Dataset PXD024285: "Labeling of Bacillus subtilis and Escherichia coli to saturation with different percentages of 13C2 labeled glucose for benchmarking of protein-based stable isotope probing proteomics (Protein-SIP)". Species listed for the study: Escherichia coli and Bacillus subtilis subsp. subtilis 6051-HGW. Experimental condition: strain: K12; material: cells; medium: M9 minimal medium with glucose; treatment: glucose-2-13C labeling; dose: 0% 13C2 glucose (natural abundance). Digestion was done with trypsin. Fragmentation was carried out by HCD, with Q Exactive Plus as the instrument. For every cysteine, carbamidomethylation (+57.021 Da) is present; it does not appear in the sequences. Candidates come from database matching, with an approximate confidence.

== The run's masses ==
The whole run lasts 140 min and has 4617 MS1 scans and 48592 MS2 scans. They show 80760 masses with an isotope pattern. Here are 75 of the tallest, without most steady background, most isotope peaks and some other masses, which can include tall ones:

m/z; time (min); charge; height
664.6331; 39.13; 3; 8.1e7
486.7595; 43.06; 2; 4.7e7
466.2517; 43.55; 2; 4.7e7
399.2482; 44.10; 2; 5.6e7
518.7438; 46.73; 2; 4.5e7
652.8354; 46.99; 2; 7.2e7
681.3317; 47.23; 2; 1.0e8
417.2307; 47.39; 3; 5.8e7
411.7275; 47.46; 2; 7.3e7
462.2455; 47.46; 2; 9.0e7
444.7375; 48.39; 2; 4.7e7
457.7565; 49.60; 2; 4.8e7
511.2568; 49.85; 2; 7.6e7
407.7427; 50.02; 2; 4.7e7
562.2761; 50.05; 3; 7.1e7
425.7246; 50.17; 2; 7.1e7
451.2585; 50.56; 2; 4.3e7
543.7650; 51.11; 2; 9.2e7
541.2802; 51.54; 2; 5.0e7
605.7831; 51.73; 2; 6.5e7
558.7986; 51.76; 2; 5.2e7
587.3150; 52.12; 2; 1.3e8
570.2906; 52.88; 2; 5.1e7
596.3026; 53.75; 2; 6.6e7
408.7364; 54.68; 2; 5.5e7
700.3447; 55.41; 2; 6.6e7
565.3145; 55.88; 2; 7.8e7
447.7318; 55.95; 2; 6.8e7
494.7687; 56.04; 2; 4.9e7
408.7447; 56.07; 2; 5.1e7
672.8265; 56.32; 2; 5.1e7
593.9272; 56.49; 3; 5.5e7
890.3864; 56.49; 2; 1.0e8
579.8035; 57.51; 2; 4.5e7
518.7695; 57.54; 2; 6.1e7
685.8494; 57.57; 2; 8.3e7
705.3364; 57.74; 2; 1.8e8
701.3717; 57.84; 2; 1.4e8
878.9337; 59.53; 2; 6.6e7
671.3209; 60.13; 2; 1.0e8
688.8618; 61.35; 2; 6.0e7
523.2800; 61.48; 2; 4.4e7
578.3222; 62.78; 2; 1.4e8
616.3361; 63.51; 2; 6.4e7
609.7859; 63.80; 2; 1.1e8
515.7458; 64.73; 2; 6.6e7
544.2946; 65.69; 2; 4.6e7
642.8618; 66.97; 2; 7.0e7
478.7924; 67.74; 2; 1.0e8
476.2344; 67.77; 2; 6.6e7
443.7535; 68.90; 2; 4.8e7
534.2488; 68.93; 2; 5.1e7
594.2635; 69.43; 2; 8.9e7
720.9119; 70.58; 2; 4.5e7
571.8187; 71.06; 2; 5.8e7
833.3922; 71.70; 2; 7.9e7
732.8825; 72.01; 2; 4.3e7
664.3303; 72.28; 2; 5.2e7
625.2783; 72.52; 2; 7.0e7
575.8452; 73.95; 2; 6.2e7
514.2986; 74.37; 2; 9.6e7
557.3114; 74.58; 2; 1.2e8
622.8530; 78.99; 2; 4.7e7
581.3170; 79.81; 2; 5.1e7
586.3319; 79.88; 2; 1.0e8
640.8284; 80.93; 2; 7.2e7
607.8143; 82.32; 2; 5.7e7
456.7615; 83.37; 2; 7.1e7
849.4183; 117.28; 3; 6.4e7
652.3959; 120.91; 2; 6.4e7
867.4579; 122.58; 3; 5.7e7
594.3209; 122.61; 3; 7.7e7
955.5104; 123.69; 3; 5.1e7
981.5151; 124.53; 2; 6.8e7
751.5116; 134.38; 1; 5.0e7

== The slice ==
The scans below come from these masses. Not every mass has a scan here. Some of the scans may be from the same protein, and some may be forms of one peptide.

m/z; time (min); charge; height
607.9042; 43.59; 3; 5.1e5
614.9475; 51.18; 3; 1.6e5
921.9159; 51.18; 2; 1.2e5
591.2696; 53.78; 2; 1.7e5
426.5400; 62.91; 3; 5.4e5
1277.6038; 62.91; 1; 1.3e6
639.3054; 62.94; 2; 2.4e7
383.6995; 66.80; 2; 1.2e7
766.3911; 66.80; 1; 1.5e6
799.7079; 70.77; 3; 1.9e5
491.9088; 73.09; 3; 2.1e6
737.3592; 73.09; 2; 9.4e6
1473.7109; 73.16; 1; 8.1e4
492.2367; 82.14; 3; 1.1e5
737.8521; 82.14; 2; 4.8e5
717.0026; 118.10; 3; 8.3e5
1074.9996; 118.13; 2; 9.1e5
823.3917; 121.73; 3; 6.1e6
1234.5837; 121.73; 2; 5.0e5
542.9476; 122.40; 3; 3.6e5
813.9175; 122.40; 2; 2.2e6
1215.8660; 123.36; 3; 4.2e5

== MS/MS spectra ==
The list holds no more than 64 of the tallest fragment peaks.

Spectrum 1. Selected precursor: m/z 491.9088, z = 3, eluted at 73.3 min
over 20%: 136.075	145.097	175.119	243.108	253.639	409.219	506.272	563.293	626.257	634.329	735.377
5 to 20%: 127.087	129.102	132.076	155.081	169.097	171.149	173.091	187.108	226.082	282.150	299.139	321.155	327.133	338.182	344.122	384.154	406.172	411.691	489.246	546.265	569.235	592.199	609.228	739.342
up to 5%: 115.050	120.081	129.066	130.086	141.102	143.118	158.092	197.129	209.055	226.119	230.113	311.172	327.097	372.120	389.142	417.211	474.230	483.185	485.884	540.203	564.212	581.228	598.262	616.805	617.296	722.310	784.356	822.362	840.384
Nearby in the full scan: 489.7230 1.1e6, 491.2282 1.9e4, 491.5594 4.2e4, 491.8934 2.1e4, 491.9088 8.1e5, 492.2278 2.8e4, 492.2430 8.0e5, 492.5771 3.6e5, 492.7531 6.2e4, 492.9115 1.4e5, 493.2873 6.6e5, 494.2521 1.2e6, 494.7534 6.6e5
Fragment assignments:
127.087 → int. GP-CO
129.066 → int. AG
136.075 → Y immonium
141.102 → int. PA-CO
145.097 → int. TA-CO
155.081 → int. GP
158.092 → y(1)-NH3
169.097 → int. PA
173.091 → int. TA
175.119 → y(1)
226.082 → b(2)-NH3
226.119 → int. AGP
230.113 → int. TAG
243.108 → b(2)
253.639 → y(4)++
282.150 → y(5)++
299.139 → int. YY-CO
321.155 → y(2)-NH3
327.133 → int. YY
338.182 → y(2)
384.154 → int. YYG
389.142 → b(3)-NH3
406.172 → b(3)
409.219 → y(3)
489.246 → y(4)-NH3
506.272 → y(4)
546.265 → y(5)-NH3
563.293 → y(5)
569.235 → b(4)
598.262 → a(5)
609.228 → b(5)-NH3
626.257 → b(5)
634.329 → y(6)
722.310 → b(6)-NH3
735.377 → y(7)
739.342 → b(6)
840.384 → b(7)
Call: NQYYGITAGPAYR
Est. probability: 0.99
From: Outer membrane protein X (ompX, P0A919)

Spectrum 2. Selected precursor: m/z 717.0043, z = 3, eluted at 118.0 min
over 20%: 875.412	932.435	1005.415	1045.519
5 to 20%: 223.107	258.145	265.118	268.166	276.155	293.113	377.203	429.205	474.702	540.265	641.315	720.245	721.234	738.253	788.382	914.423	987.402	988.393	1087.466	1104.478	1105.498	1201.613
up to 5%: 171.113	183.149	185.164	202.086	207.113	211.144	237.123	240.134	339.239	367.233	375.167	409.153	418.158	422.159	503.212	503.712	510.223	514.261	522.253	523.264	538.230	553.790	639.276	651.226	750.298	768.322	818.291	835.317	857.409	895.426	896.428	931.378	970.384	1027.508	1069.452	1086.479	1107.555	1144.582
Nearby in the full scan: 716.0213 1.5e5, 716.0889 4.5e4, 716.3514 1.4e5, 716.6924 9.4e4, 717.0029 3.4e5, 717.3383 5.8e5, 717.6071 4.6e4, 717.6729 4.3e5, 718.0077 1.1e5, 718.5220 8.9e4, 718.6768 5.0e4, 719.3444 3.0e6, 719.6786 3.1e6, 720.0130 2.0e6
Fragment assignments:
171.113 → int. LG
183.149 → int. PL-CO
211.144 → int. PL
258.145 → y(2)-H2O
265.118 → a(2)
268.166 → int. PLG
276.155 → y(2)
293.113 → b(2)
367.233 → int. PLGV
377.203 → y(3)
422.159 → b(3)
429.205 → y(7)-H2O++
514.261 → y(9)-H2O++
522.253 → y(4)-H2O
523.264 → y(9)++
540.265 → y(4)
641.315 → y(5)
651.226 → b(5)
720.245 → b(6)-H2O
721.234 → b(6)-NH3
738.253 → b(6)
788.382 → y(6)
818.291 → b(7)-NH3
835.317 → b(7)
857.409 → y(7)-H2O
875.412 → y(7)
914.423 → y(8)-H2O
932.435 → y(8)
987.402 → b(9)-H2O
988.393 → b(9)-NH3
1005.415 → b(9)
1027.508 → y(9)-H2O
1045.519 → y(9)
1086.479 → b(10)-H2O
1087.466 → b(10)-NH3
1104.478 → b(10)
1144.582 → y(10)
1201.613 → y(11)
Call: YEEDNSPLGVIGSFTYTEK
Est. probability: 0.99
From: Outer membrane protein X (ompX, P0A919)

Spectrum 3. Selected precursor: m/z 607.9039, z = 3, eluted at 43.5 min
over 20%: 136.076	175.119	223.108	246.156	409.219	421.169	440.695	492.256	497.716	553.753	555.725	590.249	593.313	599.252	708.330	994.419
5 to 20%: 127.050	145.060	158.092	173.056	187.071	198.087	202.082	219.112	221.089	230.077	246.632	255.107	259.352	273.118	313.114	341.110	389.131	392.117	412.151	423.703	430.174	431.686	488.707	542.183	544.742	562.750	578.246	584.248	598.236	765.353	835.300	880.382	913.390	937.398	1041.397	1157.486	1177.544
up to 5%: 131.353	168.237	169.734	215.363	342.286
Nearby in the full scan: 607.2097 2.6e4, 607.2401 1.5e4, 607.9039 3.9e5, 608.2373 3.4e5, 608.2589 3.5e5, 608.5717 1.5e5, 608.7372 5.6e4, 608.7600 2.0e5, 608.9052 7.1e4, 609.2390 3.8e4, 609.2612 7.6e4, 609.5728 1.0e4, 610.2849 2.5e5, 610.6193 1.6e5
Fragment assignments: none
Call: no reliable match

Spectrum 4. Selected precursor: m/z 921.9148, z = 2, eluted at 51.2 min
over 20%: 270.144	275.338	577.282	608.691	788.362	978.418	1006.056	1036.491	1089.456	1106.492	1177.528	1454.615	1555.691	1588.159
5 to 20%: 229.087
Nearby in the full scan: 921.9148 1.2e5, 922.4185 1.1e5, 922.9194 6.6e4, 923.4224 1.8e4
Fragment assignments:
270.144 → b(3)-H2O
577.282 → y(5)
978.418 → y(9)
1089.456 → y(10)-NH3
1106.492 → y(10)
1177.528 → y(11)
1454.615 → y(14)
1555.691 → y(15)
Call: STVTGGYAQSDAQGQMNK
Est. probability: 0.90
From: Outer membrane protein X (ompX, P0A919)

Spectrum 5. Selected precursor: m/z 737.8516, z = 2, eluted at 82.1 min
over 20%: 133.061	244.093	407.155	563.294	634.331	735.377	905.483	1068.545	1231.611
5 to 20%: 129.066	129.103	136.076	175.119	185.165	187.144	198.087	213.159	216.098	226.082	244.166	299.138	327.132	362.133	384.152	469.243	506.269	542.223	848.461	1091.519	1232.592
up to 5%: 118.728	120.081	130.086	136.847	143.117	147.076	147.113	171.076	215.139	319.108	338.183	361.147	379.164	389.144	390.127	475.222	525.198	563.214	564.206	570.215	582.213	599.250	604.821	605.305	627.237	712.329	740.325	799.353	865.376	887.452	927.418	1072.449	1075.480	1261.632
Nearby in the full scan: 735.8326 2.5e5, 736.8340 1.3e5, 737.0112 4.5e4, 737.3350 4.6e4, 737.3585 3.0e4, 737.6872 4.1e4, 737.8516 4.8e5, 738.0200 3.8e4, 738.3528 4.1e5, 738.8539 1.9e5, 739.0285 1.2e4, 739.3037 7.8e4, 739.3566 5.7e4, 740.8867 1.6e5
Relative to scan 1, the neutral mass is about 0.98 Da heavier. Shared peaks include scan 1's y(1), y(2), y(4), y(5), y(6) and y(7). Shifted by that mass: scan 1's b(2) to 244.093, b(3) to 407.155, b(4) to 570.215, b(5) to 627.237, b(6) to 740.325.
Fragment assignments:
129.066 → int. AG
136.076 → Y immonium
175.119 → y(1)
187.144 → int. IT-CO
215.139 → int. IT
216.098 → a(2)
226.082 → b(2)-H2O
244.093 → b(2)
299.138 → int. YY-CO
327.132 → int. YY
338.183 → y(2)
379.164 → a(3)
384.152 → int. YYG
389.144 → b(3)-H2O
390.127 → b(3)-NH3
407.155 → b(3)
506.269 → y(4)
542.223 → a(4)
563.294 → y(5)
570.215 → b(4)
627.237 → b(5)
634.331 → y(6)
712.329 → a(6)
735.377 → y(7)
740.325 → b(6)
848.461 → y(8)
905.483 → y(9)
1068.545 → y(10)
1231.611 → y(11)
Call: N(deam)QYYGITAGPAYR
Est. probability: 0.90
Competing matches: NQ(deam)YYGITAGPAYR (confidence 0.05)
The peaks do not settle the modification site.
From: Outer membrane protein X (ompX, P0A919)

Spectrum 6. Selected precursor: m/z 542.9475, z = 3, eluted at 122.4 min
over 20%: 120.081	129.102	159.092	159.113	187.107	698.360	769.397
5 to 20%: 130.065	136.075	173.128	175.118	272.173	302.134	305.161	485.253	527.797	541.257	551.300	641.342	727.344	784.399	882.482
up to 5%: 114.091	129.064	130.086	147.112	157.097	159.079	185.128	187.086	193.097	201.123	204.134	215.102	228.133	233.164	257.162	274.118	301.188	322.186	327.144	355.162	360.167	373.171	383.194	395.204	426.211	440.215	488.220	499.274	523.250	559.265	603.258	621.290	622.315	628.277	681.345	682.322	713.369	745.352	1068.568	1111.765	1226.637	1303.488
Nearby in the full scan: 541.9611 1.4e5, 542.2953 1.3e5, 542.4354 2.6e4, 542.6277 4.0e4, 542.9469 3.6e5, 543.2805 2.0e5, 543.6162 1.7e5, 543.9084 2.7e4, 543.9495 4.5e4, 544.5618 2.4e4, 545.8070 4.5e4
Fragment assignments:
120.081 → F immonium
129.064 → int. AG
129.102 → int. VG-CO
136.075 → Y immonium
157.097 → int. VG
159.092 → W immonium
159.113 → a(2)
185.128 → int. IA
187.107 → b(2)
215.102 → int. VD
228.133 → int. AGV
302.134 → b(3)
305.161 → y(2)-NH3
322.186 → y(2)
373.171 → int. DVGT
383.194 → b(4)-H2O
440.215 → b(5)-H2O
485.253 → y(3)
541.257 → b(6)-H2O
559.265 → b(6)
641.342 → y(5)
681.345 → y(6)-NH3
698.360 → y(6)
727.344 → b(7)-H2O
745.352 → b(7)
769.397 → y(7)
882.482 → y(8)
1068.568 → y(9)
1226.637 → y(11)
Call: SVDVGTWIAGVGYRF
Est. probability: 0.99
From: Outer membrane protein X (ompX, P0A919)

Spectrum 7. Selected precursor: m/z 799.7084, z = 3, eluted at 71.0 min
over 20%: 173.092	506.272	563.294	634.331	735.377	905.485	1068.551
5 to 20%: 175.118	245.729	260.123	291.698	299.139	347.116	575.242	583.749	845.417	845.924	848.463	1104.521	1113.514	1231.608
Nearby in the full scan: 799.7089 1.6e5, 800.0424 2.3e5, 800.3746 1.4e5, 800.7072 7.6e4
Against scan 1, the neutral mass is about 923.40 Da heavier. Recurring here: that scan's y(1), y(4), y(5), y(6) and y(7).
Fragment assignments:
173.092 → b(2)
175.118 → y(1)
260.123 → b(3)
506.272 → y(4)
563.294 → y(5)
575.242 → b(11)-NH3++
583.749 → b(11)++
634.331 → y(6)
735.377 → y(7)
848.463 → y(8)
905.485 → y(9)
1068.551 → y(10)
1231.608 → y(11)
Call: TASSGDYNKNQYYGITAGPAYR
Est. probability: 0.99
From: Outer membrane protein X (ompX, P0A919)

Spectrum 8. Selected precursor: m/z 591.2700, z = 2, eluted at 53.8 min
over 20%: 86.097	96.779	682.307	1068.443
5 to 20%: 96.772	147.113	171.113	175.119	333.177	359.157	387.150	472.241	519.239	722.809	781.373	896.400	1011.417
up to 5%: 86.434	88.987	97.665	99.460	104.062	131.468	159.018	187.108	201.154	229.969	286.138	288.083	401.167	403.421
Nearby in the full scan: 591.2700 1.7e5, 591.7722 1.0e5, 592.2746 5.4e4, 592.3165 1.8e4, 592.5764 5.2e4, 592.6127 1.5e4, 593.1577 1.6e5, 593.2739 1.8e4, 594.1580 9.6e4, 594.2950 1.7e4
Fragment assignments:
86.097 → L/I immonium
147.113 → y(1)
171.113 → b(2)
286.138 → b(3)
288.083 → int. GDD
333.177 → y(3)
387.150 → int. GDDV
401.167 → b(4)
519.239 → y(5)
682.307 → y(6)
781.373 → y(7)
896.400 → y(8)
1011.417 → y(9)
1068.443 → y(10)
Call: IGDDVYAN(deam)GEK
Est. probability: 0.98
From: Ribosomal protein uL16 3-hydroxylase (roxA, P27431)

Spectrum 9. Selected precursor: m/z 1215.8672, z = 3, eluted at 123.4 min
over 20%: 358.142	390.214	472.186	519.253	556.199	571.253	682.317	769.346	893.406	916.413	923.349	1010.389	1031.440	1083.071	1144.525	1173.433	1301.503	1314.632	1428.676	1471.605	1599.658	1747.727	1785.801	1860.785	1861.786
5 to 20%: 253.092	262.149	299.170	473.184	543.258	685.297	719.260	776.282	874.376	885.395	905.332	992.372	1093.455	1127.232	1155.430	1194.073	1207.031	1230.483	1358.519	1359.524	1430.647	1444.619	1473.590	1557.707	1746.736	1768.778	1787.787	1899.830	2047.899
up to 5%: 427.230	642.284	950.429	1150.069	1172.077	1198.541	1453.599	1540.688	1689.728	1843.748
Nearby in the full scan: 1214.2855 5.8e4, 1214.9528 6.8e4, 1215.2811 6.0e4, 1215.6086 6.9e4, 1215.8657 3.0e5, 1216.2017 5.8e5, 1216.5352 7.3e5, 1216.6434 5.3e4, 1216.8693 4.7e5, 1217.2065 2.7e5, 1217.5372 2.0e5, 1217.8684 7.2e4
Fragment assignments:
253.092 → b(2)
262.149 → y(2)
299.170 → int. GLQ
358.142 → int. PME
390.214 → y(3)
472.186 → int. NPME
519.253 → y(4)
556.199 → b(5)
571.253 → int. PMENV
682.317 → y(5)
719.260 → b(6)
769.346 → y(6)
776.282 → b(7)
893.406 → y(15)++
905.332 → b(8)-H2O
916.413 → y(7)
923.349 → b(8)
950.429 → y(16)++
992.372 → b(9)-H2O
1010.389 → b(9)
1031.440 → y(8)
1144.525 → y(9)
1155.430 → b(10)-H2O
1173.433 → b(10)
1198.541 → y(10)-NH3
1230.483 → b(11)
1301.503 → b(12)
1314.632 → y(11)
1358.519 → b(13)
1359.524 → b(13) isotope
1428.676 → y(12)
1453.599 → b(14)-H2O
1471.605 → b(14)
1540.688 → y(13)-NH3
1557.707 → y(13)
1599.658 → b(15)
1746.736 → b(16)
1747.727 → b(16) isotope
1768.778 → y(15)-NH3
1785.801 → y(15)
1843.748 → b(17)-NH3
1860.785 → b(17)
1861.786 → b(17) isotope
1899.830 → y(16)
Call: HDTSDYGFSYGAGLQFNPMENVALDFSYEQSR
Est. probability: 0.99
From: Outer membrane protein X (ompX, P0A919)

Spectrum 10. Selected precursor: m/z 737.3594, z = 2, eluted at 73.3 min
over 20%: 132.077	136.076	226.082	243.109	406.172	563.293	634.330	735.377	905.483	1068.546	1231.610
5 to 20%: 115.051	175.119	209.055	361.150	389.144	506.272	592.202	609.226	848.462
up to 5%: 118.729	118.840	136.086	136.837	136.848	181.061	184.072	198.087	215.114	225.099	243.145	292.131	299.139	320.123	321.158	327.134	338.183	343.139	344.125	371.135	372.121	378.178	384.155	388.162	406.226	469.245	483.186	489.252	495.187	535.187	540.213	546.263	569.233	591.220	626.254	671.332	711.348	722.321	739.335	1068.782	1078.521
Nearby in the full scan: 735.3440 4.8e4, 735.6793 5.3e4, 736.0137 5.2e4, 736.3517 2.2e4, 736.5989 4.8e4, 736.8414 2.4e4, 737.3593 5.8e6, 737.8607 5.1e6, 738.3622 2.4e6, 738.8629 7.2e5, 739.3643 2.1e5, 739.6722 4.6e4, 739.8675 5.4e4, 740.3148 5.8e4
Same neutral mass as scan 1, in a different charge state and at about the same time. The peaks in common include that scan's b(5), b(6), y(1), y(2), y(4), y(5), y(6) and y(7).
Fragment assignments:
136.076 → Y immonium
175.119 → y(1)
215.114 → a(2)
225.099 → b(2)-H2O
226.082 → b(2)-NH3
243.109 → b(2)
292.131 → int. QY
299.139 → int. YY-CO
321.158 → y(2)-NH3
327.134 → int. YY
338.183 → y(2)
378.178 → a(3)
384.155 → int. YYG
388.162 → b(3)-H2O
389.144 → b(3)-NH3
406.172 → b(3)
506.272 → y(4)
546.263 → y(5)-NH3
563.293 → y(5)
569.233 → b(4)
609.226 → b(5)-NH3
626.254 → b(5)
634.330 → y(6)
671.332 → y(12)-H2O++
711.348 → a(6)
735.377 → y(7)
739.335 → b(6)
848.462 → y(8)
905.483 → y(9)
1068.546 → y(10)
1231.610 → y(11)
Call: NQYYGITAGPAYR
Est. probability: 0.99
From: Outer membrane protein X (ompX, P0A919)

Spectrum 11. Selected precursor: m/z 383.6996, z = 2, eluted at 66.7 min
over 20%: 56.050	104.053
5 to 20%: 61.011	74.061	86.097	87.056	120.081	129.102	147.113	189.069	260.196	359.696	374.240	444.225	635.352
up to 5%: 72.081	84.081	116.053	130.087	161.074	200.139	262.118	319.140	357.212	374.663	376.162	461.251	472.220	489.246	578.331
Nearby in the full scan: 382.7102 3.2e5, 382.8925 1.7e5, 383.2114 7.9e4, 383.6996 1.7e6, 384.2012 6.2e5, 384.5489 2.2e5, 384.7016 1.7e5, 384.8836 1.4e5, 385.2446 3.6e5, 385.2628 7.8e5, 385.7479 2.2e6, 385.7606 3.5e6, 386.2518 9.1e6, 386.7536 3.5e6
Fragment assignments:
84.081 → K-NH3 immonium
86.097 → L/I immonium
87.056 → N immonium
104.053 → M immonium
120.081 → F immonium
129.102 → y(1)-H2O
130.087 → y(1)-NH3
147.113 → y(1)
161.074 → a(2)
189.069 → b(2)
260.196 → y(2)
262.118 → int. FN
319.140 → int. GFN
357.212 → y(3)-NH3
374.240 → y(3)
376.162 → int. GGFN
578.331 → y(5)
635.352 → y(6)
Call: MGGFNLK
Est. probability: 0.99
From: Outer membrane protein X (ompX, P0A919)

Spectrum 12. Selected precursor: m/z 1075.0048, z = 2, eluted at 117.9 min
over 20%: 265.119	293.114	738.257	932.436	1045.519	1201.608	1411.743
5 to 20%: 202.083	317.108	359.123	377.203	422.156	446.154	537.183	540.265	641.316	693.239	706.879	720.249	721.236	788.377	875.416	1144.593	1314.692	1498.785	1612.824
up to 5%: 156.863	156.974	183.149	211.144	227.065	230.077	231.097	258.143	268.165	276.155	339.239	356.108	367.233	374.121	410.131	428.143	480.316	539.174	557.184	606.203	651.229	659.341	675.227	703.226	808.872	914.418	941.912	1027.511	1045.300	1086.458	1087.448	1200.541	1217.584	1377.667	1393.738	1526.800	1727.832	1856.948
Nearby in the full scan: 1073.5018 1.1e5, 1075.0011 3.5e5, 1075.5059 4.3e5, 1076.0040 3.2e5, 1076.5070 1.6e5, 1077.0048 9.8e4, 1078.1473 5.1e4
Same neutral mass as scan 2, at another charge and at about the same time. Recurring here: that scan's y(4), y(5), y(6), y(7), y(8), y(9), y(10) and y(11).
Fragment assignments:
183.149 → int. PL-CO
202.083 → int. NS
211.144 → int. PL
230.077 → int. DN
231.097 → int. TE
258.143 → y(2)-H2O
265.119 → a(2)
268.165 → int. PLG
276.155 → y(2)
293.114 → b(2)
317.108 → int. DNS
356.108 → int. EED-H2O
359.123 → int. EDN
367.233 → int. PLGV
374.121 → int. EED
377.203 → y(3)
422.156 → b(3)
446.154 → int. EDNS
480.316 → int. PLGVI
537.183 → b(4)
540.265 → y(4)
641.316 → y(5)
651.229 → b(5)
720.249 → b(6)-H2O
721.236 → b(6)-NH3
738.257 → b(6)
788.377 → y(6)
875.416 → y(7)
914.418 → y(8)-H2O
932.436 → y(8)
1027.511 → y(9)-H2O
1045.519 → y(9)
1087.448 → b(10)-NH3
1144.593 → y(10)
1200.541 → b(11)-NH3
1201.608 → y(11)
1217.584 → b(11)
1314.692 → y(12)
1393.738 → y(13)-H2O
1411.743 → y(13)
1498.785 → y(14)
1612.824 → y(15)
1727.832 → y(16)
Call: YEEDNSPLGVIGSFTYTEK
Est. probability: 0.99
From: Outer membrane protein X (ompX, P0A919)

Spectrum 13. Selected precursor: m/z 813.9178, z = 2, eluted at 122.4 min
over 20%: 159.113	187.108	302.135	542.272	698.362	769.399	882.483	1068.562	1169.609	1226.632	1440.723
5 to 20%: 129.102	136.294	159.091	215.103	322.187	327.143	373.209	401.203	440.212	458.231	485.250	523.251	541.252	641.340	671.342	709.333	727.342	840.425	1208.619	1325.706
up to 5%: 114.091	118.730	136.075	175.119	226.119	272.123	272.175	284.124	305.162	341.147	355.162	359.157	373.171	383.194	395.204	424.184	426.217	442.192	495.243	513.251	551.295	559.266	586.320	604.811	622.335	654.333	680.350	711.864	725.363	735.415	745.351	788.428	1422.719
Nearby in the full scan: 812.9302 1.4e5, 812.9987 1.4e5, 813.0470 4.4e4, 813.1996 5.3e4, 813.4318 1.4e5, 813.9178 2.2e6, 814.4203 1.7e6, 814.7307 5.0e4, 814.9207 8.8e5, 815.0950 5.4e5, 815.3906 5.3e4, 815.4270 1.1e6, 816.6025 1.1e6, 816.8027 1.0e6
The same neutral mass as scan 6, in a different charge state and at about the same time. Recurring here: that scan's y(2), y(3), y(5), y(6), y(7), y(8), y(9) and y(11).
Fragment assignments:
136.075 → Y immonium
159.091 → W immonium
159.113 → a(2)
187.108 → b(2)
215.103 → int. VD
272.123 → int. DVG
284.124 → b(3)-H2O
302.135 → b(3)
305.162 → y(2)-NH3
322.187 → y(2)
373.171 → int. DVGT
373.209 → a(4)
383.194 → b(4)-H2O
401.203 → b(4)
440.212 → b(5)-H2O
485.250 → y(3)
542.272 → y(4)
559.266 → b(6)
604.811 → y(11)-H2O++
641.340 → y(5)
698.362 → y(6)
711.864 → y(13)-H2O++
727.342 → b(7)-H2O
745.351 → b(7)
769.399 → y(7)
840.425 → b(8)-H2O
882.483 → y(8)
1068.562 → y(9)
1169.609 → y(10)
1208.619 → y(11)-H2O
1226.632 → y(11)
1325.706 → y(12)
1422.719 → y(13)-H2O
1440.723 → y(13)
Call: SVDVGTWIAGVGYRF
Est. probability: 0.99
From: Outer membrane protein X (ompX, P0A919)

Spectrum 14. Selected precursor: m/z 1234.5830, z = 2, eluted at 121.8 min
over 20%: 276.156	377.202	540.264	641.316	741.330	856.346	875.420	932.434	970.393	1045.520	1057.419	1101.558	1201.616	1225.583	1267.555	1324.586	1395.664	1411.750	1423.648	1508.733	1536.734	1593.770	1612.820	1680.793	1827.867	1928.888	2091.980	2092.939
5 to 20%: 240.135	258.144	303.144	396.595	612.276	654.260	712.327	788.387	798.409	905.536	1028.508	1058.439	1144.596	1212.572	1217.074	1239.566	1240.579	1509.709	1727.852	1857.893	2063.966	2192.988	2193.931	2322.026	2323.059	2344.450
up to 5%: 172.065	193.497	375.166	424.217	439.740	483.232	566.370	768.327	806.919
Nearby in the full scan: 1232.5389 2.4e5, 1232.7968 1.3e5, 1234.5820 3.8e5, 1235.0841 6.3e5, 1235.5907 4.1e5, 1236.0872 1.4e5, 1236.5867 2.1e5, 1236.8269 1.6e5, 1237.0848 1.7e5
Compared with scan 12, the neutral mass is about 319.16 Da heavier. Shared peaks include scan 12's y(7), y(8), y(9), y(10), y(11), y(13), y(15) and y(16). Moved by the same mass: that scan's b(2) to 612.276 (b(4) here), b(3) to 741.330 (b(5) here), b(4) to 856.346 (b(6) here), b(5) to 970.393 (b(7) here), b(6) to 1057.419 (b(8) here).
Fragment assignments:
258.144 → y(2)-H2O
276.156 → y(2)
303.144 → b(2)-NH3
377.202 → y(3)
483.232 → b(3)
540.264 → y(4)
612.276 → b(4)
641.316 → y(5)
712.327 → b(12)++
741.330 → b(5)
788.387 → y(6)
798.409 → y(15)-NH3++
806.919 → y(15)++
856.346 → b(6)
875.420 → y(7)
932.434 → y(8)
970.393 → b(7)
1028.508 → y(9)-NH3
1045.520 → y(9)
1057.419 → b(8)
1144.596 → y(10)
1201.616 → y(11)
1225.583 → parent-H2O++
1239.566 → a(10)
1240.579 → a(10) isotope
1267.555 → b(10)
1324.586 → b(11)
1395.664 → a(12)
1411.750 → y(13)
1423.648 → b(12)
1508.733 → a(13)
1536.734 → b(13)
1593.770 → b(14)
1612.820 → y(15)
1680.793 → b(15)
1727.852 → y(16)
1827.867 → b(16)
1928.888 → b(17)
2063.966 → a(18)
2091.980 → b(18)
2192.988 → b(19)
2322.026 → b(20)
Call: YRYEEDNSPLGVIGSFTYTEK
Est. probability: 0.99
From: Outer membrane protein X (ompX, P0A919)

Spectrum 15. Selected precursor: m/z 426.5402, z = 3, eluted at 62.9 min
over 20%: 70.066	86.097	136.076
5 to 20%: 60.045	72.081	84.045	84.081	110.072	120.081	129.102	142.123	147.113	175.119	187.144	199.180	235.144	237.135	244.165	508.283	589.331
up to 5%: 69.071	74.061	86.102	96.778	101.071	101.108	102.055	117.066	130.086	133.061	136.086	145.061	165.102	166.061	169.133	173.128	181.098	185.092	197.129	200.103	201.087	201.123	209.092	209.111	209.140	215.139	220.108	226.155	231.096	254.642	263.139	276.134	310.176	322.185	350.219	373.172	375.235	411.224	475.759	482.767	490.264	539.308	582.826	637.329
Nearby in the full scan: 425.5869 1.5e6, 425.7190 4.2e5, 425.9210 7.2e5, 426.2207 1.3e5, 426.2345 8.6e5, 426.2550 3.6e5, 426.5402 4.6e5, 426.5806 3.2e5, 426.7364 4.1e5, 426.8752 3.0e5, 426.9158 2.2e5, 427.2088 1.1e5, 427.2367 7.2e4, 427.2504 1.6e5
Fragment assignments:
70.066 → P immonium
74.061 → y(1)++
84.045 → E-H2O immonium
84.081 → K-NH3 immonium
101.071 → Q immonium
101.108 → K immonium
102.055 → E immonium
120.081 → F immonium
129.102 → y(1)-H2O
130.086 → y(1)-NH3
136.076 → Y immonium
147.113 → y(1)
254.642 → y(4)++
276.134 → b(2)
310.176 → y(2)
411.224 → y(3)
490.264 → y(4)-H2O
Call: FQTTEYPTYK
Est. probability: 0.99
From: Outer membrane protein X (ompX, P0A919)

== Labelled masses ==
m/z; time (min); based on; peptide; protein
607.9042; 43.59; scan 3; not assigned; -
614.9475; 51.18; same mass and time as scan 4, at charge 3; STVTGGYAQSDAQGQMNK; ompX
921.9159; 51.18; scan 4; STVTGGYAQSDAQGQMNK; ompX
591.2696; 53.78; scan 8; IGDDVYAN(deam)GEK; roxA
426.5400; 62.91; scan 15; FQTTEYPTYK; ompX
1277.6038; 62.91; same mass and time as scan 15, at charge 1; FQTTEYPTYK; ompX
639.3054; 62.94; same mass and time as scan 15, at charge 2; FQTTEYPTYK; ompX
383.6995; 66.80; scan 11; MGGFNLK; ompX
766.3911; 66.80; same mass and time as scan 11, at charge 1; MGGFNLK; ompX
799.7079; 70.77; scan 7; TASSGDYNKNQYYGITAGPAYR; ompX
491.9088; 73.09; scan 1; NQYYGITAGPAYR; ompX
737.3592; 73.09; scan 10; NQYYGITAGPAYR; ompX
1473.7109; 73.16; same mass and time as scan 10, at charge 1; NQYYGITAGPAYR; ompX
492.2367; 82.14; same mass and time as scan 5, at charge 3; N(deam)QYYGITAGPAYR (site uncertain); ompX
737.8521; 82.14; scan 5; N(deam)QYYGITAGPAYR (site uncertain); ompX
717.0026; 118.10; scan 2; YEEDNSPLGVIGSFTYTEK; ompX
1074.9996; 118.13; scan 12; YEEDNSPLGVIGSFTYTEK; ompX
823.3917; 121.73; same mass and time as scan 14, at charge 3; YRYEEDNSPLGVIGSFTYTEK; ompX
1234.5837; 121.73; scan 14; YRYEEDNSPLGVIGSFTYTEK; ompX
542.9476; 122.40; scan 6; SVDVGTWIAGVGYRF; ompX
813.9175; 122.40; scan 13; SVDVGTWIAGVGYRF; ompX
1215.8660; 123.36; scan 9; HDTSDYGFSYGAGLQFNPMENVALDFSYEQSR; ompX

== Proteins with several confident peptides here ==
- Scans 1, 2, 4, 5, 6, 7, 9, 10, 11, 12, 13, 14 and 15: 9 peptides of Outer membrane protein X (ompX, P0A919). These scans cover residues 26-71, 74-95, 113-154 and 157-171 of its 171 residues.